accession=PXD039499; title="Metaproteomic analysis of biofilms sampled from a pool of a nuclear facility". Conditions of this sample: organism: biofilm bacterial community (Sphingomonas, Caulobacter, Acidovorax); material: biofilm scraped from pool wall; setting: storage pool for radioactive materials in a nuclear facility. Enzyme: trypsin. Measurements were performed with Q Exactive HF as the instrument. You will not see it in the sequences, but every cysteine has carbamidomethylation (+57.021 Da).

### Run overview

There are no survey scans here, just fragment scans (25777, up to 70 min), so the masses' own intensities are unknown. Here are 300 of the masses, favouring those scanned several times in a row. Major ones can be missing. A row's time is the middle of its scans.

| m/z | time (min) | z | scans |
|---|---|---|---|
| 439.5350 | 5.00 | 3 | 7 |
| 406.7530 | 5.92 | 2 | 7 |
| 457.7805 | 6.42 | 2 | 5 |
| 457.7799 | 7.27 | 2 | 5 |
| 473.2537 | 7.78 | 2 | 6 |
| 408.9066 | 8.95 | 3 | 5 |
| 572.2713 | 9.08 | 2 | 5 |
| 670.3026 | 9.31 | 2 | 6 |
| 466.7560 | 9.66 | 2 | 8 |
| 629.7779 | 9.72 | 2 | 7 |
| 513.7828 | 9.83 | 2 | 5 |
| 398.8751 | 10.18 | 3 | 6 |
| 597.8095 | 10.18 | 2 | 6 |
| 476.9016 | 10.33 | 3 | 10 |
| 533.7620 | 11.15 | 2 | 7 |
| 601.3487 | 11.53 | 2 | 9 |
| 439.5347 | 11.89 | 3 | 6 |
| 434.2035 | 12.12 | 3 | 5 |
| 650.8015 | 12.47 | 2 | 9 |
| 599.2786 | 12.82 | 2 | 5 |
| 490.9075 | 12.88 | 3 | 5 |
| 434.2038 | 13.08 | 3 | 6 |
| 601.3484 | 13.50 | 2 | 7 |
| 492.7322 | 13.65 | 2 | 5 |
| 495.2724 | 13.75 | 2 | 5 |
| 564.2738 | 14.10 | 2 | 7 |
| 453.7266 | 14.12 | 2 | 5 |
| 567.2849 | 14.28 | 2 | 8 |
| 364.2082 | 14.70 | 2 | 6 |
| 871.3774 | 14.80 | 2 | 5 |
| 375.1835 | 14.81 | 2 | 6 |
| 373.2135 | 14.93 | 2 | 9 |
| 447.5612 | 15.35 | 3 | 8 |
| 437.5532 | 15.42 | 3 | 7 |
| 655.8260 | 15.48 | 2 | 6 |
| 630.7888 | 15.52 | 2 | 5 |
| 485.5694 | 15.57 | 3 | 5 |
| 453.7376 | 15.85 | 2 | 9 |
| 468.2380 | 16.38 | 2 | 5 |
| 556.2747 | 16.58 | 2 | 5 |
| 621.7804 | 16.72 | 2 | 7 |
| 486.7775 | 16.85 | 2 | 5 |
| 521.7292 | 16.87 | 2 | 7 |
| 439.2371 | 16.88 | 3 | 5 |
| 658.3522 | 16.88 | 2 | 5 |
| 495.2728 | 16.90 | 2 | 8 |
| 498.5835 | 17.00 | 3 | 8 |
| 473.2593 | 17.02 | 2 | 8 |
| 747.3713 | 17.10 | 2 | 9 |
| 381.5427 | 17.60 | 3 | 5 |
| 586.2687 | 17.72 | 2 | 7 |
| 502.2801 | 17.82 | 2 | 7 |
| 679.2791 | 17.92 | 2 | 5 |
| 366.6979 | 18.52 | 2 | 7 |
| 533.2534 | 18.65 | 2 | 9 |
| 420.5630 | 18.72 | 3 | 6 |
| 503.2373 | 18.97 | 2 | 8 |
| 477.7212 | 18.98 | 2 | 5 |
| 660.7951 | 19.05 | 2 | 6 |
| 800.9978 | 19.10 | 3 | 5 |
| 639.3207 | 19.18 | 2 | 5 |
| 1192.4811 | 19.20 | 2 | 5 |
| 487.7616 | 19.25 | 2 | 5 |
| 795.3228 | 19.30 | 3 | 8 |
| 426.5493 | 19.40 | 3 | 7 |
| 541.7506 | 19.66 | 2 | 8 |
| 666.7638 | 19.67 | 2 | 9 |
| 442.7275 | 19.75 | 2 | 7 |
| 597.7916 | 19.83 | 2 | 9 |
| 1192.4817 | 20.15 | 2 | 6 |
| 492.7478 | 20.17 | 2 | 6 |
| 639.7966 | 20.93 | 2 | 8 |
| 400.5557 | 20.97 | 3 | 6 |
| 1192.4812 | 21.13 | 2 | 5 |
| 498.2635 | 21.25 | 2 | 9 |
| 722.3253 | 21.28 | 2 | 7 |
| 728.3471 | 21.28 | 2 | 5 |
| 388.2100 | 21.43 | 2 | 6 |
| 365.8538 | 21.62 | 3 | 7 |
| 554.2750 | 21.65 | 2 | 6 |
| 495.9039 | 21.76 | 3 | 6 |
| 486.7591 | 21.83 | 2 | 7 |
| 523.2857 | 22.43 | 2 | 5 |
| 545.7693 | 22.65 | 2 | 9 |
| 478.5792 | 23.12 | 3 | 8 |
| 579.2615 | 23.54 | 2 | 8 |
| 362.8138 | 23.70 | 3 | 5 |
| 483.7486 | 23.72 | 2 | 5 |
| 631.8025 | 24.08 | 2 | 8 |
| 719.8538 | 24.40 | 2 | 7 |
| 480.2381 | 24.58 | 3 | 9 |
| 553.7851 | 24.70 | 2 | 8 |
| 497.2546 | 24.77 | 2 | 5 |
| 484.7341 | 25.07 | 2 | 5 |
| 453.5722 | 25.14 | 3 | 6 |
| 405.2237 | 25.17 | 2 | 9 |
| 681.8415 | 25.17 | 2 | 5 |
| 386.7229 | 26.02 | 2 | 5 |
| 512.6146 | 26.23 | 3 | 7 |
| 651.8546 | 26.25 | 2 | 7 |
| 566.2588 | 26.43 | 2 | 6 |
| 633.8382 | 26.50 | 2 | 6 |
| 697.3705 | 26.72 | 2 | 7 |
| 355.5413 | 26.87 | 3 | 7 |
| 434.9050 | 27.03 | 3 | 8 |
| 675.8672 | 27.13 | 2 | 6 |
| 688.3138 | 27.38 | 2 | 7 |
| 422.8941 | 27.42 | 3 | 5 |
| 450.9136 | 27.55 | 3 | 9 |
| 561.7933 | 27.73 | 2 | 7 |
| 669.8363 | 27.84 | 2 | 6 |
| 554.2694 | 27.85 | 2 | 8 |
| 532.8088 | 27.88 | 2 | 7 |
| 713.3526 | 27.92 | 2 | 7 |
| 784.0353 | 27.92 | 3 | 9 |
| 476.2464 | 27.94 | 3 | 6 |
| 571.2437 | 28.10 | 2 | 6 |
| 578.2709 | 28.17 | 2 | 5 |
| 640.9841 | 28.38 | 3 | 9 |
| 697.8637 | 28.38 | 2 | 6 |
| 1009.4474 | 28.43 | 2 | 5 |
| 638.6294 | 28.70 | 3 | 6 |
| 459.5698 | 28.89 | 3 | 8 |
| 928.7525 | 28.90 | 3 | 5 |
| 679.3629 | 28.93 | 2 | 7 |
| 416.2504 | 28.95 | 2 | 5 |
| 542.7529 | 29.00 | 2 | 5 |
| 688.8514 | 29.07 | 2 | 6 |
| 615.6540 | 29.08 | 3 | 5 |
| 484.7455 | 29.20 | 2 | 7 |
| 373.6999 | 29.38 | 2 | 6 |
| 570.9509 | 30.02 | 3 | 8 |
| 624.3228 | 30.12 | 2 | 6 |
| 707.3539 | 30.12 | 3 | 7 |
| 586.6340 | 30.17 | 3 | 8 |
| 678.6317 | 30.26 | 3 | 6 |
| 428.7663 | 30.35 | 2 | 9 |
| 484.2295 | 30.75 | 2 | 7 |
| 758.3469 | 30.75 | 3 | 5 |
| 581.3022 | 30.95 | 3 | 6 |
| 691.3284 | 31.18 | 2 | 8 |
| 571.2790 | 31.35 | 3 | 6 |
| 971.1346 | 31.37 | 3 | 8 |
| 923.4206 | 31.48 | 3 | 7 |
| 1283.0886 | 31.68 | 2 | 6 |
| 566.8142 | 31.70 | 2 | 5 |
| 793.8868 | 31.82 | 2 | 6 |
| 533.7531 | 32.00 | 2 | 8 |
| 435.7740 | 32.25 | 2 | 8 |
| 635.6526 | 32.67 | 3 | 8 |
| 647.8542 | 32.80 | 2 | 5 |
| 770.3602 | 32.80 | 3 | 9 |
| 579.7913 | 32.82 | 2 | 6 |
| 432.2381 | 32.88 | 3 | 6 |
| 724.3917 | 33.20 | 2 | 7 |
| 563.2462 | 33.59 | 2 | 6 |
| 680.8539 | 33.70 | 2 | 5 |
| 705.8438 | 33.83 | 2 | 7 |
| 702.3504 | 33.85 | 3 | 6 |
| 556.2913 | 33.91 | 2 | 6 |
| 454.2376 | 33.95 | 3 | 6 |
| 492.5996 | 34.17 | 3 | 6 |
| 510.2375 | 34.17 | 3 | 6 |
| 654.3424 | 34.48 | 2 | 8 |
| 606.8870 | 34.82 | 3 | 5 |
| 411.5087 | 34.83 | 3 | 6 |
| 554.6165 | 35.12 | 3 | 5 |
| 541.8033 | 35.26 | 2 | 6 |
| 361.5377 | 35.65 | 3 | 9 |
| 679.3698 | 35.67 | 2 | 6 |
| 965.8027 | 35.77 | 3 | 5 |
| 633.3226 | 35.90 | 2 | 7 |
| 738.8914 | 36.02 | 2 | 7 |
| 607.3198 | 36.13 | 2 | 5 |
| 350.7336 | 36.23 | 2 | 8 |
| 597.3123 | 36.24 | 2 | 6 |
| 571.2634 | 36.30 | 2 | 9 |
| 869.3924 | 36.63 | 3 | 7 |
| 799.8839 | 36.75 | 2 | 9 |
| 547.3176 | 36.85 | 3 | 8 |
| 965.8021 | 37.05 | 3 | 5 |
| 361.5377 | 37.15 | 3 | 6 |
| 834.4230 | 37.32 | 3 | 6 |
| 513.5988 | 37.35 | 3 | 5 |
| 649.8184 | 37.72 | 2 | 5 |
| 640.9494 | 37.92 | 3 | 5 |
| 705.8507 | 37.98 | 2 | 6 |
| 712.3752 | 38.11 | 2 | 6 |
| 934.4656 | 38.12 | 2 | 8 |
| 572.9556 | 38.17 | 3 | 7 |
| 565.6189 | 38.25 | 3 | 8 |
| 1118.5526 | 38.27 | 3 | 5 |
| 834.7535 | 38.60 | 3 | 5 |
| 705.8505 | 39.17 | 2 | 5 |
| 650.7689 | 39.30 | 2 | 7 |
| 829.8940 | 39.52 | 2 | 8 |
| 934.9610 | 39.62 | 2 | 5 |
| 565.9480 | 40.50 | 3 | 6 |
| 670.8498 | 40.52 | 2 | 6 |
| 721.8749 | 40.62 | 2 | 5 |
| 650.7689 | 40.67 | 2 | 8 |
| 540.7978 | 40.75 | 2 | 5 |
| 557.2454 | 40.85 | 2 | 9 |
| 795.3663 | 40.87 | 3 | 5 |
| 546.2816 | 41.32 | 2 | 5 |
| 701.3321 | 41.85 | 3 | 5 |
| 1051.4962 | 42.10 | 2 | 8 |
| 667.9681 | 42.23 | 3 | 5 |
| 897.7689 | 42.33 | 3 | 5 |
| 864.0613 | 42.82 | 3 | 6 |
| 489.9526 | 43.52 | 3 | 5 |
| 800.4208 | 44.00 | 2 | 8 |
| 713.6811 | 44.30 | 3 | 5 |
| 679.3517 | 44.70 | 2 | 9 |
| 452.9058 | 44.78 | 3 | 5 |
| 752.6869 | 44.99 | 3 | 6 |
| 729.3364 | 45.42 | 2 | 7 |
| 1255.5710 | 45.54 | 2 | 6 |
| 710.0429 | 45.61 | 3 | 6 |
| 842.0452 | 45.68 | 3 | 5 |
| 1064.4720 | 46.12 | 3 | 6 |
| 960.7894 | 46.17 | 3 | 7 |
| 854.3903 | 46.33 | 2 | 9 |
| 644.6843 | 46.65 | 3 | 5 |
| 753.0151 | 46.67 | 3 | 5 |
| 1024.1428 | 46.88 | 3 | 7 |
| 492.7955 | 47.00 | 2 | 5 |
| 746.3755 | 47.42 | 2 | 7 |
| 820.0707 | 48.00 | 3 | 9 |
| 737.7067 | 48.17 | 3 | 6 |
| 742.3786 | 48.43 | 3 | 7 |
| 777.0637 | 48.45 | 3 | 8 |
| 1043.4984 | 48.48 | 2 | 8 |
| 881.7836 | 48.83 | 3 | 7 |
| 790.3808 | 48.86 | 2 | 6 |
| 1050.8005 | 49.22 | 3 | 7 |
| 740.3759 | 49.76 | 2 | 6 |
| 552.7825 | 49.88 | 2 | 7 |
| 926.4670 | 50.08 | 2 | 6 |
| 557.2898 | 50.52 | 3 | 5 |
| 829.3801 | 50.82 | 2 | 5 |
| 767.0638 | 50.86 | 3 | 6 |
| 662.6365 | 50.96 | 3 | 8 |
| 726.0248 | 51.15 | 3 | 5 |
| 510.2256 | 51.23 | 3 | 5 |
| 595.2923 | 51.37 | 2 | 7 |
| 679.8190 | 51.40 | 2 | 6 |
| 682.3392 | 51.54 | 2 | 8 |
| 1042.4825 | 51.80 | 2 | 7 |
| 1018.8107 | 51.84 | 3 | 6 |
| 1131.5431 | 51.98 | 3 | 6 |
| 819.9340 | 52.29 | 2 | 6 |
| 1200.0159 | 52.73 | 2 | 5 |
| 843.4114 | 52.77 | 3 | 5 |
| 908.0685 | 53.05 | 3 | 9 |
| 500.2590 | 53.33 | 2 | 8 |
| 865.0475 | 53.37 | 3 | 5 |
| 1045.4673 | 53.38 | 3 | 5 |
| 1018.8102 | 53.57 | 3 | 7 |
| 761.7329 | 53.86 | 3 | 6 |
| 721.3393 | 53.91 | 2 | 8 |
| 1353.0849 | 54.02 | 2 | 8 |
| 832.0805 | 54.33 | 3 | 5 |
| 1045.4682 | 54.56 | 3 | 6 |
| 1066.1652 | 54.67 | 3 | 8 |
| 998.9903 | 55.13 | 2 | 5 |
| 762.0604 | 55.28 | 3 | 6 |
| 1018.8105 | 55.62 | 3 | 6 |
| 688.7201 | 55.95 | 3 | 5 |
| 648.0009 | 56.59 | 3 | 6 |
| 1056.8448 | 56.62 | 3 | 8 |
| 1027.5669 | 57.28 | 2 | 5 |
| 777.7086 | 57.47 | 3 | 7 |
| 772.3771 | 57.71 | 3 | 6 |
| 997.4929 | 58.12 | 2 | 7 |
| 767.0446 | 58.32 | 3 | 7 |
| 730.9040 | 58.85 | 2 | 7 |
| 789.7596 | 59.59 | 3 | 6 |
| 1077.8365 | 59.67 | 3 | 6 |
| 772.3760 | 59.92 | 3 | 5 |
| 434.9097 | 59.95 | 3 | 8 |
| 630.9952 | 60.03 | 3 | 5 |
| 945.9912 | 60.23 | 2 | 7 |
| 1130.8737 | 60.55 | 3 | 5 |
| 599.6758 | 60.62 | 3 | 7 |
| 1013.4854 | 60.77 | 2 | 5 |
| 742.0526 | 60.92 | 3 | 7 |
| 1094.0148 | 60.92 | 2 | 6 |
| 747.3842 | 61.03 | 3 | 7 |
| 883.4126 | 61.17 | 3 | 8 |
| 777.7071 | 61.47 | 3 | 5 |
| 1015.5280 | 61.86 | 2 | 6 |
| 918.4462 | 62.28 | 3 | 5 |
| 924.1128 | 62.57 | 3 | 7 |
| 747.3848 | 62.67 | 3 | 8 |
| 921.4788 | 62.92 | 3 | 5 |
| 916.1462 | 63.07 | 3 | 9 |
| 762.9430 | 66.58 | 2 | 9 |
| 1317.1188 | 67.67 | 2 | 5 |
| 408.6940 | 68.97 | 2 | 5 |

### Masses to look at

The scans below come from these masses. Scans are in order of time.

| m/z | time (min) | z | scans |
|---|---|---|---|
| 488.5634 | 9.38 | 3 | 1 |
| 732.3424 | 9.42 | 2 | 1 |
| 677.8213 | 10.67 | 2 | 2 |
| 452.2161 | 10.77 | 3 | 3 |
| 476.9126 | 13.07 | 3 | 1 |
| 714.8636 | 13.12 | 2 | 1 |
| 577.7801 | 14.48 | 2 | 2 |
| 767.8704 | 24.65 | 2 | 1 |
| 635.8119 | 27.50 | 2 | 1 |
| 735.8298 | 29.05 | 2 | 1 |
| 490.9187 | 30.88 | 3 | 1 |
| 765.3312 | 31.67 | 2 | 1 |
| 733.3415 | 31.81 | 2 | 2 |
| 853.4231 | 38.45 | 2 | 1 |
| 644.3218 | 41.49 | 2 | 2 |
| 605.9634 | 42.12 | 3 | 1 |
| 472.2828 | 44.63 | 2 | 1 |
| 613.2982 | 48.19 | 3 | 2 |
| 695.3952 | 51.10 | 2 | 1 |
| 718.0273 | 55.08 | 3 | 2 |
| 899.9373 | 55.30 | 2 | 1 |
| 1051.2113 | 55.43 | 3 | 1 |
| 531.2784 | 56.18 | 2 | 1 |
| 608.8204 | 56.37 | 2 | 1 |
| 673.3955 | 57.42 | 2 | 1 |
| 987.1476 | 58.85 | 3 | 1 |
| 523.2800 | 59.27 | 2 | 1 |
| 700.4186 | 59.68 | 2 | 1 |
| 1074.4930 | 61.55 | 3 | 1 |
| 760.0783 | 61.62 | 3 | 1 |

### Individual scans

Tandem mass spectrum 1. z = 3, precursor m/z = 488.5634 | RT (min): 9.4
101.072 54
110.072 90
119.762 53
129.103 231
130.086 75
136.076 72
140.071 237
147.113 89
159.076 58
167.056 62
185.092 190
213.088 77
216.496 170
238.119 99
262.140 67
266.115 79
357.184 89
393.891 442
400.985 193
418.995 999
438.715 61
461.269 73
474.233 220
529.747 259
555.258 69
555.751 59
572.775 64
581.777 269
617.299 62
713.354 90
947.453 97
Fragment ions: 101.072 (Imm-Q); 110.072 (Imm-H); 129.103 (y1-H2O); 130.086 (y1-NH3); 136.076 (Imm-Y); 147.113 (y1); 213.088 (b2-H2O); 262.140 (y2); 357.184 (y6 2+); 438.715 (y7 2+); 461.269 (y4); 474.233 (y8 2+); 529.747 (y9-NH3 2+); 572.775 (y10-H2O 2+); 581.777 (y10 2+); 617.299 (y11 2+); 713.354 (y6); 947.453 (y8)
Assignment: ETASQAYHDAKDK - confident

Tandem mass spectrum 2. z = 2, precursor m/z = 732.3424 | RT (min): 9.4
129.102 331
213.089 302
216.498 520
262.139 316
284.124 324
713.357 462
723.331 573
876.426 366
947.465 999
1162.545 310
The same neutral mass as scan 1, at another charge and at about the same time. Recurring here: that scan's y2, y6 and y8.
Fragment ions: 129.102 (y1-H2O); 213.089 (b2-H2O); 262.139 (y2); 284.124 (b3-H2O); 713.357 (y6); 723.331 (precursor-H2O 2+); 876.426 (y7); 947.465 (y8); 1162.545 (y10)
Assignment: ETASQAYHDAKDK - probable

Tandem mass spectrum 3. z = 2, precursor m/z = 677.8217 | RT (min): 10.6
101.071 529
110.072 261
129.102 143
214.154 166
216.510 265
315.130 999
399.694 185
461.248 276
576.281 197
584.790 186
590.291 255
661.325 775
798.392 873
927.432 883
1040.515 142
Fragment ions: 101.071 (Imm-Q); 110.072 (Imm-H); 315.130 (b3); 399.694 (y8 2+); 461.248 (y5); 576.281 (y11-NH3 2+); 584.790 (y11 2+); 590.291 (y6); 661.325 (y7); 798.392 (y8); 927.432 (y9); 1040.515 (y10)
Assignment: ADQIEHAEGGATR - confident

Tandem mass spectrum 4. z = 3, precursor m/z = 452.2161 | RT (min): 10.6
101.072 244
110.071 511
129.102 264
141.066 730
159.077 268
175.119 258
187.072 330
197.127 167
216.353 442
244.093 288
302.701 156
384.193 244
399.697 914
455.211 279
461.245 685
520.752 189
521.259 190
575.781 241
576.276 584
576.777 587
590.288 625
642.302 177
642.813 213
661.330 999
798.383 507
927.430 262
Same neutral mass as scan 3, at another charge and at about the same time. The peaks in common include that scan's y5, y6, y7, y8, y8 2+ and y9.
Fragment ions: 101.072 (Imm-Q); 110.071 (Imm-H); 159.077 (a2); 175.119 (y1); 187.072 (b2); 244.093 (internal-DQ); 399.697 (y8 2+); 455.211 (y9-H2O 2+); 461.245 (y5); 520.752 (y10 2+); 521.259 (y10 2+ 13C); 575.781 (y11-H2O 2+); 576.276 (y11-NH3 2+); 576.777 (y11-NH3 2+ 13C); 590.288 (y6); 642.302 (y12 2+); 661.330 (y7); 798.383 (y8); 927.430 (y9)
Assignment: ADQIEHAEGGATR - confident

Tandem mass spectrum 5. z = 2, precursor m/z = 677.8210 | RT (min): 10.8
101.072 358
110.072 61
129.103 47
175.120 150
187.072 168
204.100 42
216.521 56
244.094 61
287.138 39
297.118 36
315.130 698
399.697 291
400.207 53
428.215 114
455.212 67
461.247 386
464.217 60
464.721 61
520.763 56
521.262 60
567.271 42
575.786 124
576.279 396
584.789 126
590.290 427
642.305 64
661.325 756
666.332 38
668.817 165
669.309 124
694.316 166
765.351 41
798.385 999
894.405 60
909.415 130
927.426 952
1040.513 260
The same neutral mass as scan 4, in a different charge state and at about the same time. Recurring here: that scan's y5, y6, y7, y8, y8 2+, y9, y10 2+ and y12 2+.
Fragment ions: 101.072 (Imm-Q); 110.072 (Imm-H); 175.120 (y1); 187.072 (b2); 244.094 (internal-DQ); 287.138 (a3); 297.118 (b3-H2O); 315.130 (b3); 399.697 (y8 2+); 428.215 (b4); 455.212 (y9-H2O 2+); 461.247 (y5); 464.217 (y9 2+); 464.721 (y9 2+ 13C); 520.763 (y10 2+); 521.262 (y10 2+ 13C); 575.786 (y11-H2O 2+); 576.279 (y11-NH3 2+); 584.789 (y11 2+); 590.290 (y6); 642.305 (y12 2+); 661.325 (y7); 668.817 (precursor-H2O 2+); 669.309 (precursor-NH3 2+); 694.316 (b6); 765.351 (b7); 798.385 (y8); 894.405 (b8); 909.415 (y9-H2O); 927.426 (y9); 1040.513 (y10)
Assignment: ADQIEHAEGGATR - confident

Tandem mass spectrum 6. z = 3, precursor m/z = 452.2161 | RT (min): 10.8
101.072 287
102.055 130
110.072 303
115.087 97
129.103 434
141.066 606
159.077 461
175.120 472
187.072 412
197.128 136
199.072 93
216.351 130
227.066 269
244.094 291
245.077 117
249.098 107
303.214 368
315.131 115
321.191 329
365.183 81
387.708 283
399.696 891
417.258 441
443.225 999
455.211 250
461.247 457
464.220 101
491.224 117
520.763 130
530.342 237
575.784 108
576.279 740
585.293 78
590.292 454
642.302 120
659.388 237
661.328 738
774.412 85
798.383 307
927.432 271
Same precursor as scan 4 and at about the same time. Recurring here: scan 4's y5, y6, y7, y8, y8 2+, y9, y10 2+ and y12 2+.
Fragment ions: 101.072 (Imm-Q); 102.055 (Imm-E); 110.072 (Imm-H); 159.077 (a2); 175.120 (y1); 187.072 (b2); 244.094 (internal-DQ); 315.131 (b3); 399.696 (y8 2+); 455.211 (y9-H2O 2+); 461.247 (y5); 464.220 (y9 2+); 520.763 (y10 2+); 575.784 (y11-H2O 2+); 576.279 (y11-NH3 2+); 590.292 (y6); 642.302 (y12 2+); 661.328 (y7); 798.383 (y8); 927.432 (y9)
Assignment: ADQIEHAEGGATR - confident

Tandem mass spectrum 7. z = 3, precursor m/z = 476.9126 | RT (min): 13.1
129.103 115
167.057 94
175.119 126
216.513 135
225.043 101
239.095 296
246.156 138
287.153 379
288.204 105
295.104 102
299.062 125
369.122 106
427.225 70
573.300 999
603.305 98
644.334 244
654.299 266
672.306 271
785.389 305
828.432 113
Fragment ions: 175.119 (y1); 246.156 (y2); 287.153 (y5 2+); 573.300 (y5); 644.334 (y6); 654.299 (b6-H2O); 672.306 (b6); 785.389 (b7)
Assignment: NRQEGSLAPTEAR - probable

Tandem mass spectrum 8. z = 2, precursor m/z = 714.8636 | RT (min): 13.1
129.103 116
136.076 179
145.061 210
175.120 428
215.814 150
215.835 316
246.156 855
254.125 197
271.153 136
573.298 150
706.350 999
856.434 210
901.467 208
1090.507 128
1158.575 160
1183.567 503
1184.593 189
The same neutral mass as scan 7, at another charge and at about the same time. The peaks in common include scan 7's y1, y2 and y5.
Fragment ions: 145.061 (internal-GS); 175.120 (y1); 246.156 (y2); 254.125 (b2-NH3); 271.153 (b2); 573.298 (y5); 706.350 (precursor-NH3 2+); 856.434 (b8); 901.467 (y9); 1158.575 (y11); 1183.567 (b11)
Assignment: NRQEGSLAPTEAR - probable

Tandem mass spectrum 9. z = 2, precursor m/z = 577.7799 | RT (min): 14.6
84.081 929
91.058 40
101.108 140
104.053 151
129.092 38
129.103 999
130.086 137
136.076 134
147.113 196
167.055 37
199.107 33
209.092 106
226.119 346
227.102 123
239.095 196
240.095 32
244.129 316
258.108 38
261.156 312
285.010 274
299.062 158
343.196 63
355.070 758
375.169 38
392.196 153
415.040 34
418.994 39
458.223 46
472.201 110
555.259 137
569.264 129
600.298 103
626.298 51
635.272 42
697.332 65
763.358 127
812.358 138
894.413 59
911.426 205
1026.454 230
Fragment ions: 84.081 (Imm-K-NH3); 101.108 (a1); 104.053 (Imm-M); 129.103 (y1-H2O); 130.086 (y1-NH3); 136.076 (Imm-Y); 147.113 (y1); 226.119 (b2-H2O); 227.102 (b2-NH3); 244.129 (b2); 258.108 (internal-DAA); 261.156 (y2); 343.196 (b3); 375.169 (y3-NH3); 392.196 (y3); 458.223 (b4); 555.259 (y4); 569.264 (precursor-NH3 2+); 600.298 (b6); 626.298 (y5); 697.332 (y6); 763.358 (b7); 812.358 (y7); 911.426 (y8); 1026.454 (y9)
Assignment: KDVDAAYMNK - confident

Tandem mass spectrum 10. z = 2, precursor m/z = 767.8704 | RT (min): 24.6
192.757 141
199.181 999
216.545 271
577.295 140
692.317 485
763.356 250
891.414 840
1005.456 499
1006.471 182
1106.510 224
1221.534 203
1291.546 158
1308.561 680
Fragment ions: 199.181 (a2); 577.295 (y5); 692.317 (y6); 763.356 (y7); 891.414 (y9); 1005.456 (y10); 1106.510 (y11); 1221.534 (y12); 1291.546 (y13-NH3); 1308.561 (y13)
Assignment: LLSDTNGAADEATTR - confident

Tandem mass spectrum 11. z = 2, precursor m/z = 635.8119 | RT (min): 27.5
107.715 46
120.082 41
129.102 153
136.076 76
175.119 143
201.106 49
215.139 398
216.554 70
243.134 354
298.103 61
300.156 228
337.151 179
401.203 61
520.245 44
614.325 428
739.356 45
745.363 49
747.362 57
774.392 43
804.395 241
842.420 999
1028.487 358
Fragment ions: 175.119 (y1); 215.139 (a2); 243.134 (b2); 300.156 (b3); 614.325 (y5); 745.363 (y6); 842.420 (y7); 1028.487 (y9)
Assignment: IEGEPMPVQDR - probable

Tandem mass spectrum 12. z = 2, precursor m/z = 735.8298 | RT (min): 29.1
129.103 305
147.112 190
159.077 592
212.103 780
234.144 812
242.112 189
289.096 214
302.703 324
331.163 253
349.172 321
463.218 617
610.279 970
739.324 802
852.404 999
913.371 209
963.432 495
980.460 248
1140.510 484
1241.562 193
Fragment ions: 129.103 (y1-H2O); 147.112 (y1); 159.077 (b2); 212.103 (b3-H2O); 234.144 (y2); 289.096 (internal-CQ); 331.163 (b4); 349.172 (y3); 463.218 (y4); 610.279 (y5); 739.324 (y6); 852.404 (y7); 963.432 (y8-NH3); 980.460 (y8); 1140.510 (y9); 1241.562 (y10)
Assignment: ASATCQLEFNDSK - confident

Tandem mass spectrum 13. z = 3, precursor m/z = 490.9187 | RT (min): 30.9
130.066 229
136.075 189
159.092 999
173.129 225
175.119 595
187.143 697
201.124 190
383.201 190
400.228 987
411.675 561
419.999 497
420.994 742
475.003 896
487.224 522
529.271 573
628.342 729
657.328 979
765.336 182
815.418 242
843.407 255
Fragment ions: 159.092 (Imm-W); 175.119 (y1); 383.201 (y3-NH3); 400.228 (y3); 487.224 (b5); 529.271 (y4); 628.342 (y5); 657.328 (b7); 815.418 (a8); 843.407 (b8)
Assignment: RGDGTIGWVEPQR - confident

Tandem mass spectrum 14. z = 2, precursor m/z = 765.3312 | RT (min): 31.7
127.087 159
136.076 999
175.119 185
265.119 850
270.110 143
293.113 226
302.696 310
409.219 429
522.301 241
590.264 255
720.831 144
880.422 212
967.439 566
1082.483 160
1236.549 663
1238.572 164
Fragment ions: 136.076 (Imm-Y); 175.119 (y1); 265.119 (a2); 270.110 (internal-GPD); 293.113 (b2); 409.219 (y3); 522.301 (y4); 590.264 (y10 2+); 880.422 (y7); 967.439 (y8); 1082.483 (y9); 1236.549 (y11)
Assignment: YEGPDSDNELAYR picked at isotope +1 - confident

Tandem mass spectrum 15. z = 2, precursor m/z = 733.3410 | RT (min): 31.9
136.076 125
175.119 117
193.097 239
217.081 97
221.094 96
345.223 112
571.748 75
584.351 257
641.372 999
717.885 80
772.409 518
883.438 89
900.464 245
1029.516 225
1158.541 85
Fragment ions: 136.076 (Imm-Y); 175.119 (y1); 193.097 (a2); 217.081 (internal-SE); 221.094 (b2); 345.223 (y3); 584.351 (y6); 641.372 (y7); 772.409 (y8); 883.438 (y9-NH3); 900.464 (y9); 1029.516 (y10); 1158.541 (y11)
Assignment: GYSEEQMGPAAGIR - confident

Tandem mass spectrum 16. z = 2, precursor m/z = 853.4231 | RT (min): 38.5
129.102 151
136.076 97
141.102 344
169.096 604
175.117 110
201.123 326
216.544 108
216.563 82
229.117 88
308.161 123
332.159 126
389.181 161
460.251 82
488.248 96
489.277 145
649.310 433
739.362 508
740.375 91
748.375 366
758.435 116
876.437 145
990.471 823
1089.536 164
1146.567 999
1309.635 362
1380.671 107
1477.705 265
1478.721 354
Fragment ions: 136.076 (Imm-Y); 141.102 (internal-PA-CO); 169.096 (internal-PA); 175.117 (y1); 201.123 (a2); 229.117 (b2); 308.161 (b3-H2O); 332.159 (internal-PAY); 389.181 (internal-PAYG); 488.248 (internal-PAYGV); 489.277 (y5); 649.310 (y6); 739.362 (y14 2+); 748.375 (y7); 876.437 (y8); 990.471 (y9); 1089.536 (y10); 1146.567 (y11); 1309.635 (y12); 1380.671 (y13); 1477.705 (y14)
Assignment: EVPAYGVNQVCGSGLR - confident

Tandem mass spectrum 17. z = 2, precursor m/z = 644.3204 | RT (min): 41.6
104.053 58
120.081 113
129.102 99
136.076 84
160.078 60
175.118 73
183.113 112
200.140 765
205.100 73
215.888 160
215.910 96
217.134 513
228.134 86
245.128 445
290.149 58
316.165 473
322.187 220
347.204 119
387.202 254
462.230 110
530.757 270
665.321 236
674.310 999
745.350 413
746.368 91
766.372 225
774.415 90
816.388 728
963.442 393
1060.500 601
Fragment ions: 120.081 (Imm-F); 175.118 (y1); 200.140 (a2); 217.134 (internal-PF-CO); 228.134 (b2); 245.128 (internal-PF); 290.149 (internal-FAA); 316.165 (internal-PFA); 347.204 (y3); 387.202 (internal-PFAA); 462.230 (y4); 530.757 (y10 2+); 674.310 (y6); 745.350 (y7); 816.388 (y8); 963.442 (y9); 1060.500 (y10)
Assignment: NLPFAAPDDTAR - confident

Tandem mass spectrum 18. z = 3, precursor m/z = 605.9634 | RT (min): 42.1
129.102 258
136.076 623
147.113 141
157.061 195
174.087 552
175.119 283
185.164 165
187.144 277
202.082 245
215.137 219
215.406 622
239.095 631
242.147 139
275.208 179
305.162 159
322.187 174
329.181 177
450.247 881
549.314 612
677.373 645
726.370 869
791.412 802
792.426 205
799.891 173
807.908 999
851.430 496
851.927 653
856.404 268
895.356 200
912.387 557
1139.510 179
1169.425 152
Fragment ions: 136.076 (Imm-Y); 174.087 (a2); 175.119 (y1); 202.082 (b2); 305.162 (y2-NH3); 322.187 (y2); 450.247 (y3); 549.314 (y4); 677.373 (y5); 726.370 (y11 2+); 791.412 (y6); 807.908 (y12 2+); 851.430 (y13 2+); 851.927 (y13 2+ 13C); 895.356 (b7-NH3); 912.387 (b7); 1139.510 (b9)
Assignment: NSYFRDEINQVQFR - confident

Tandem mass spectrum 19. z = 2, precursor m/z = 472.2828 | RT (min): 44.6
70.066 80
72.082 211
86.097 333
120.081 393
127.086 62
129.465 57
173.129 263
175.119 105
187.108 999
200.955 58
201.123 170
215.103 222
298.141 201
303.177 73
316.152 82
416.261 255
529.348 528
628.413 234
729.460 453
Fragment ions: 72.082 (Imm-V); 86.097 (Imm-L/I); 173.129 (internal-VT-CO); 175.119 (y1); 187.108 (a2); 201.123 (internal-VT); 215.103 (b2); 298.141 (b3-H2O); 303.177 (y2); 316.152 (b3); 416.261 (y3); 529.348 (y4); 628.413 (y5); 729.460 (y6)
Assignment: DVTVLLQR - confident

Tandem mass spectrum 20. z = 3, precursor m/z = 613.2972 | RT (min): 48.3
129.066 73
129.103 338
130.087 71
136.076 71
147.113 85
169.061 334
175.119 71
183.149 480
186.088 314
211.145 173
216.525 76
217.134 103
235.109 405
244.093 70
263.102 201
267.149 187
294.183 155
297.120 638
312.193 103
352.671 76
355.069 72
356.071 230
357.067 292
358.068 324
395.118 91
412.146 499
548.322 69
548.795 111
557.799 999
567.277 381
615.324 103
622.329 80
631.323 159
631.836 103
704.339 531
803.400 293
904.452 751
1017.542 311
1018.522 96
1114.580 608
Fragment ions: 129.103 (y1-H2O); 130.087 (y1-NH3); 136.076 (Imm-Y); 147.113 (y1); 169.061 (b2-H2O); 183.149 (internal-PL-CO); 186.088 (internal-GQ); 211.145 (internal-PL); 235.109 (internal-DF-CO); 244.093 (internal-QD); 263.102 (internal-DF); 294.183 (internal-PLT-H2O); 297.120 (b3-H2O); 312.193 (internal-PLT); 352.671 (y5 2+); 412.146 (b4-H2O); 548.322 (internal-PLTVH); 548.795 (y9-H2O 2+); 557.799 (y9 2+); 567.277 (y4); 622.329 (y10-H2O 2+); 631.323 (y10 2+); 704.339 (y5); 803.400 (y6); 904.452 (y7); 1017.542 (y8); 1114.580 (y9)
Assignment: EGQDFFPLTVHYQEK - confident

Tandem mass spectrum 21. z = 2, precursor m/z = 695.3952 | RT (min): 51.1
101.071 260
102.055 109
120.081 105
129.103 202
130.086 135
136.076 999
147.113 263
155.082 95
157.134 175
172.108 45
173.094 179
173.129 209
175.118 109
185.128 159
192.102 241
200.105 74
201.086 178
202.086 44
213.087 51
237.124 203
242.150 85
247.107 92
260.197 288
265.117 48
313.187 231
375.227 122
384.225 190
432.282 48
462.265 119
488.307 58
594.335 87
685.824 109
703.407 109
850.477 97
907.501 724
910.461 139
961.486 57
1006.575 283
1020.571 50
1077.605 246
Fragment ions: 101.071 (Imm-Q); 120.081 (Imm-F); 157.134 (a2); 175.118 (y1); 185.128 (b2); 313.187 (b3); 384.225 (b4); 462.265 (y4); 594.335 (y11-H2O 2+); 703.407 (y6); 850.477 (y7); 907.501 (y8); 1006.575 (y9); 1077.605 (y10)
Assignment: ALQAVGFQISSIR - confident

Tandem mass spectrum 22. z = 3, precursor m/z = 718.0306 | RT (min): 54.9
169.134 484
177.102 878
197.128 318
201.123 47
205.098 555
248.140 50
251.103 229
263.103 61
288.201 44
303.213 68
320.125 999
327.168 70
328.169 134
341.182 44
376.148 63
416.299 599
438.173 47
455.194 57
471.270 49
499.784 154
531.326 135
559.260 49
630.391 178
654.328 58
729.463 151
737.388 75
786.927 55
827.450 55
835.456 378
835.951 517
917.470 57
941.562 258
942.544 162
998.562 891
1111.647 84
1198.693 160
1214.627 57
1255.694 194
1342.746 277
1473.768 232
Fragment ions: 169.134 (internal-PV-CO); 177.102 (a2); 197.128 (internal-PV); 201.123 (internal-SI); 205.098 (b2); 263.103 (internal-FD); 303.213 (y2); 320.125 (b3); 328.169 (internal-PVM); 376.148 (internal-DYP); 416.299 (y3); 471.270 (y8 2+); 499.784 (y9 2+); 531.326 (y4); 630.391 (y5); 729.463 (y6); 737.388 (y14 2+); 786.927 (y15 2+); 827.450 (y7-NH3); 835.456 (y16 2+); 835.951 (y16 2+ 13C); 998.562 (y9); 1111.647 (y10); 1198.693 (y11); 1255.694 (y12); 1342.746 (y13); 1473.768 (y14)
Assignment: GFDYPVMSGSIGPDVVDIRK - confident

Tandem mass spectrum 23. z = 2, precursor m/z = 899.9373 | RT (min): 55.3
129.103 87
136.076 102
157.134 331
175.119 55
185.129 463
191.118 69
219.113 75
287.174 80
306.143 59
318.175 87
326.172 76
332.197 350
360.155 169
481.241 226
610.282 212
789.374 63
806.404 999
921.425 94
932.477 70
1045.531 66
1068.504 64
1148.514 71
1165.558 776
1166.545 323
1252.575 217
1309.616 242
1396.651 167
Fragment ions: 129.103 (y1-H2O); 136.076 (Imm-Y); 157.134 (a2); 185.129 (b2); 191.118 (internal-FA-CO); 219.113 (internal-FA); 306.143 (internal-FAS); 332.197 (b3); 360.155 (internal-PFD); 610.282 (y5); 789.374 (y7-NH3); 806.404 (y7); 921.425 (y8); 1068.504 (y9); 1148.514 (y10-NH3); 1165.558 (y10); 1252.575 (y11); 1309.616 (y12); 1396.651 (y13)
Assignment: AIFASGSPFDPVQYDGK - confident

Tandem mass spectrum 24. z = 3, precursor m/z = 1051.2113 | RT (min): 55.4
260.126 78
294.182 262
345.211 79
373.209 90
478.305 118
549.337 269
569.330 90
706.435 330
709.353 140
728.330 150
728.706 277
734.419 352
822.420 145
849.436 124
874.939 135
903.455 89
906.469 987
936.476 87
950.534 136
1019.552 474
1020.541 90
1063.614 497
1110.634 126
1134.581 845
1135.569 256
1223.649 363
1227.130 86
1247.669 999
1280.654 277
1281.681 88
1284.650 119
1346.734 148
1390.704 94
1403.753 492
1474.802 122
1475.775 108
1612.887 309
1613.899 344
Fragment ions: 294.182 (y2); 478.305 (y4); 549.337 (y5); 569.330 (b5); 709.353 (b14-NH3 2+); 734.419 (y7); 849.436 (y8); 874.939 (b17 2+); 903.455 (b18 2+); 906.469 (y9); 936.476 (y19 2+); 950.534 (b9); 1019.552 (y10); 1063.614 (b10); 1134.581 (y11); 1223.649 (b11); 1247.669 (y12); 1280.654 (b12); 1346.734 (y13); 1403.753 (y14); 1474.802 (y15)
Assignment: KLPTEGPQVICGPGENAGVIDIGDGQAAIFK - confident

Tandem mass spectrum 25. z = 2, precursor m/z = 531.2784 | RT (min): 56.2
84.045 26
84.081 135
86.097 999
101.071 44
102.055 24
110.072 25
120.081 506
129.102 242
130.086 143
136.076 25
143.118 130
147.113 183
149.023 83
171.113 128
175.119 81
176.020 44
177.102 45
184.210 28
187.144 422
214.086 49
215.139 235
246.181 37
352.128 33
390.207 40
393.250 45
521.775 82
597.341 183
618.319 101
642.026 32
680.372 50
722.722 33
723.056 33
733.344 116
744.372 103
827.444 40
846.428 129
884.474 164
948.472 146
Fragment ions: 84.081 (Imm-K-NH3); 86.097 (Imm-L/I); 120.081 (Imm-F); 129.102 (y1-H2O); 130.086 (y1-NH3); 143.118 (a2); 147.113 (y1); 171.113 (b2); 246.181 (y2); 393.250 (y3); 597.341 (y5); 680.372 (y6-CH4SO); 744.372 (y6); 827.444 (y7-CH4SO); 948.472 (y8)
Assignment: LGFM[Oxidation]GFFVK - confident

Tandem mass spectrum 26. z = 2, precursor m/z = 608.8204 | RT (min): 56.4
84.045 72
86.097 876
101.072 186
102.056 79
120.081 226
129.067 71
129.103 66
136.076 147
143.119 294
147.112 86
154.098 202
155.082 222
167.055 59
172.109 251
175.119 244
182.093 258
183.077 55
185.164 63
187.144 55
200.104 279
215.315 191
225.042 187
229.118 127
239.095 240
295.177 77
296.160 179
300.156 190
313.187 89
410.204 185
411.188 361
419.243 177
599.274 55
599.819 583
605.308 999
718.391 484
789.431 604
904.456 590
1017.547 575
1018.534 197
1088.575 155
Fragment ions: 84.045 (Imm-E-H2O); 86.097 (Imm-L/I); 101.072 (a1); 102.056 (Imm-E); 172.109 (a2); 175.119 (y1); 182.093 (b2-H2O); 183.077 (b2-NH3); 200.104 (b2); 229.118 (internal-LD); 295.177 (b3-H2O); 296.160 (b3-NH3); 300.156 (internal-ALD); 313.187 (b3); 410.204 (b4-H2O); 411.188 (b4-NH3); 419.243 (y3); 599.819 (precursor-H2O 2+); 605.308 (y5); 718.391 (y6); 789.431 (y7); 904.456 (y8); 1017.547 (y9); 1088.575 (y10)
Assignment: QALDALGELMR - confident

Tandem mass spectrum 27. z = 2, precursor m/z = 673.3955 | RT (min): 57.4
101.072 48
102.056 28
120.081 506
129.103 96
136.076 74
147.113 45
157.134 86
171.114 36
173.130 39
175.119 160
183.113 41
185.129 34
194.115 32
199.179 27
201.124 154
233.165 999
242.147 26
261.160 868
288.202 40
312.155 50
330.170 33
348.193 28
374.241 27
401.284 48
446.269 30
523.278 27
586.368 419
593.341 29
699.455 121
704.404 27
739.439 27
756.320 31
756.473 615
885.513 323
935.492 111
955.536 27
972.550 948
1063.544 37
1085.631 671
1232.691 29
Fragment ions: 101.072 (Imm-Q); 102.056 (Imm-E); 120.081 (Imm-F); 171.114 (internal-GI); 173.130 (internal-LS-CO); 175.119 (y1); 183.113 (internal-LS-H2O); 201.124 (internal-LS); 233.165 (a2); 261.160 (b2); 288.202 (y2); 348.193 (internal-FLS); 374.241 (b3); 401.284 (y3); 586.368 (y5); 699.455 (y6); 739.439 (y7-NH3); 756.473 (y7); 885.513 (y8); 972.550 (y9); 1085.631 (y10); 1232.691 (y11)
Assignment: LFLSEGIGQIIR - confident

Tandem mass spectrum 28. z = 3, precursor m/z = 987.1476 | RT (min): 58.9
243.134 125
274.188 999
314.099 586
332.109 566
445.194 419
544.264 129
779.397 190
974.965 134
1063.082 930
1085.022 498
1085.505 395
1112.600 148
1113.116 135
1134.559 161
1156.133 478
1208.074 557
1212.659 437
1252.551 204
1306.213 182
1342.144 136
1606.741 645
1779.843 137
Fragment ions: 243.134 (internal-EL); 274.188 (y2); 314.099 (b3-H2O); 332.109 (b3); 445.194 (b4); 544.264 (b5); 779.397 (y7); 974.965 (y18 2+); 1085.022 (y20 2+); 1134.559 (y21 2+); 1208.074 (y22 2+); 1252.551 (y11); 1606.741 (y14)
Assignment: DSELVFVGYGITAPEKGWDDYAGVDVR picked at isotope +1 - probable

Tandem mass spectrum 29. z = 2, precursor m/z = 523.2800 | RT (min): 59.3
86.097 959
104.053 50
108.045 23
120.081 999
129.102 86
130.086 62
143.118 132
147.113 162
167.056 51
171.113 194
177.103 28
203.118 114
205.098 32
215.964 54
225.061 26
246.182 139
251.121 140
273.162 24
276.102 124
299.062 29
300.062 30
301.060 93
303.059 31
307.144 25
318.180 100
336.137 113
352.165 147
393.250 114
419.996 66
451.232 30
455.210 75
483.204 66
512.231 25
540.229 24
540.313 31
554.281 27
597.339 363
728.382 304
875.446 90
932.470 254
Relative to scan 25, this peptide measures about 16.00 Da lighter. The peaks in common include that scan's b2, y1, y2, y3 and y5. Moved by the same mass: scan 25's y6 to 728.382, y8 to 932.470.
Fragment ions: 86.097 (Imm-L/I); 104.053 (Imm-M); 120.081 (Imm-F); 129.102 (y1-H2O); 130.086 (y1-NH3); 143.118 (a2); 147.113 (y1); 171.113 (b2); 177.103 (internal-GF-CO); 205.098 (internal-GF); 246.182 (y2); 318.180 (b3); 336.137 (internal-GFM); 352.165 (internal-GFF); 393.250 (y3); 451.232 (internal-GFFV); 483.204 (internal-FMGF); 540.313 (y4); 597.339 (y5); 728.382 (y6); 875.446 (y7); 932.470 (y8)
Assignment: LGFMGFFVK - confident

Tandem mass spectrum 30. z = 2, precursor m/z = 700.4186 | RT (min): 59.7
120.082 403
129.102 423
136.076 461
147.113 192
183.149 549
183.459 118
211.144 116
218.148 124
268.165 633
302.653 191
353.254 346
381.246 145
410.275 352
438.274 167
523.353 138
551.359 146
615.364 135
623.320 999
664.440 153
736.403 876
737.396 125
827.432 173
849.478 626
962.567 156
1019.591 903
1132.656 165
Fragment ions: 129.102 (y1-H2O); 136.076 (Imm-Y); 147.113 (y1); 183.149 (internal-PL-CO); 211.144 (internal-PL); 218.148 (y2); 268.165 (b3); 353.254 (a4); 381.246 (b4); 410.275 (a5); 438.274 (b5); 551.359 (b6); 615.364 (y13 2+); 623.320 (y7); 664.440 (b7); 736.403 (y8); 849.478 (y9); 962.567 (y10); 1019.591 (y11); 1132.656 (y12)
Assignment: LGPLGLLLGGGYAAK - confident

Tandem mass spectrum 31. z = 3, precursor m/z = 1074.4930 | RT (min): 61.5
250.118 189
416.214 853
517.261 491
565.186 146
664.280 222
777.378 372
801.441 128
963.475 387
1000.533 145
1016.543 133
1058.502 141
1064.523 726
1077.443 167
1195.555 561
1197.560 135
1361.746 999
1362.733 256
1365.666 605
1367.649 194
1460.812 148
Fragment ions: 250.118 (a2); 416.214 (y4); 517.261 (y5); 565.186 (b5); 777.378 (y7); 963.475 (y9); 1064.523 (y10); 1195.555 (y11); 1365.666 (y13)
Assignment: NYDGDVQSDTVAQ[Deamidated]GFGSLGLMTSVLM[Oxidation]TPDGK picked at isotope +1 - unlikely; else NYDGDVQ[Deamidated]SDTVAQGFGSLGLMTSVLM[Oxidation]TPDGK picked at isotope +1 - unlikely; else NYDGDVQSDTVAQGFGSLGLMTSVLM[Oxidation]TPDGK picked at isotope +2 - unlikely

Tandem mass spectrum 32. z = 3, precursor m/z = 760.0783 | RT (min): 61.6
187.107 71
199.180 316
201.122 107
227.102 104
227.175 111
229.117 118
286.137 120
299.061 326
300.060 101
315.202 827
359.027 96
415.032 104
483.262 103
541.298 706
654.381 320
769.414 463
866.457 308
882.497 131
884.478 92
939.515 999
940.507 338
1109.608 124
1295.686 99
Fragment ions: 199.180 (a2); 201.122 (y2-NH3); 227.102 (internal-PE); 227.175 (b2); 229.117 (internal-ID); 286.137 (internal-VAD); 315.202 (y3); 541.298 (y5); 654.381 (y6); 769.414 (y7); 866.457 (b9-H2O); 882.497 (y8); 884.478 (b9); 939.515 (y9); 1109.608 (y11); 1295.686 (y13)
Assignment: LIDEGLAATVADGLGLDLPEPAK - probable

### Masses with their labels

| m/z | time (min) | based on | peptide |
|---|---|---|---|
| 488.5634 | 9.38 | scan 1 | ETASQAYHDAKDK |
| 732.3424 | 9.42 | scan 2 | ETASQAYHDAKDK |
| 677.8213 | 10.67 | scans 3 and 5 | ADQIEHAEGGATR |
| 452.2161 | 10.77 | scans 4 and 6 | ADQIEHAEGGATR |
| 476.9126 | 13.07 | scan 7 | NRQEGSLAPTEAR |
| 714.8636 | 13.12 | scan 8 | NRQEGSLAPTEAR |
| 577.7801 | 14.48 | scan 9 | KDVDAAYMNK |
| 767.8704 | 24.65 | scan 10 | LLSDTNGAADEATTR |
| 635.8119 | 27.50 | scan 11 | IEGEPMPVQDR |
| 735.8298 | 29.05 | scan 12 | ASATCQLEFNDSK |
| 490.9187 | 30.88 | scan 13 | RGDGTIGWVEPQR |
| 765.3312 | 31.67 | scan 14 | YEGPDSDNELAYR picked at isotope +1 |
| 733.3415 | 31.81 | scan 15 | GYSEEQMGPAAGIR |
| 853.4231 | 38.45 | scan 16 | EVPAYGVNQVCGSGLR |
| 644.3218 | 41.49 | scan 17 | NLPFAAPDDTAR |
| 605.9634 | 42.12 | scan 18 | NSYFRDEINQVQFR |
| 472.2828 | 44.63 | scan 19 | DVTVLLQR |
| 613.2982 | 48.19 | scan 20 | EGQDFFPLTVHYQEK |
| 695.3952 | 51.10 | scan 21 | ALQAVGFQISSIR |
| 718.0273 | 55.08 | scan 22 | GFDYPVMSGSIGPDVVDIRK |
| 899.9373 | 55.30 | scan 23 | AIFASGSPFDPVQYDGK |
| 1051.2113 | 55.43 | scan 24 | KLPTEGPQVICGPGENAGVIDIGDGQAAIFK |
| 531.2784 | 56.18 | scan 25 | LGFM[Oxidation]GFFVK |
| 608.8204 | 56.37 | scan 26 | QALDALGELMR |
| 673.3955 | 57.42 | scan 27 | LFLSEGIGQIIR |
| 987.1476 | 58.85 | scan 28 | DSELVFVGYGITAPEKGWDDYAGVDVR picked at isotope +1 |
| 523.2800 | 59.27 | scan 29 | LGFMGFFVK |
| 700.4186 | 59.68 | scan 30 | LGPLGLLLGGGYAAK |
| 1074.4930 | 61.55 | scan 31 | NYDGDVQSDTVAQ[Deamidated]GFGSLGLMTSVLM[Oxidation]TPDGK picked at isotope +1 (uncertain) |
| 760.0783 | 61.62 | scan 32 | LIDEGLAATVADGLGLDLPEPAK |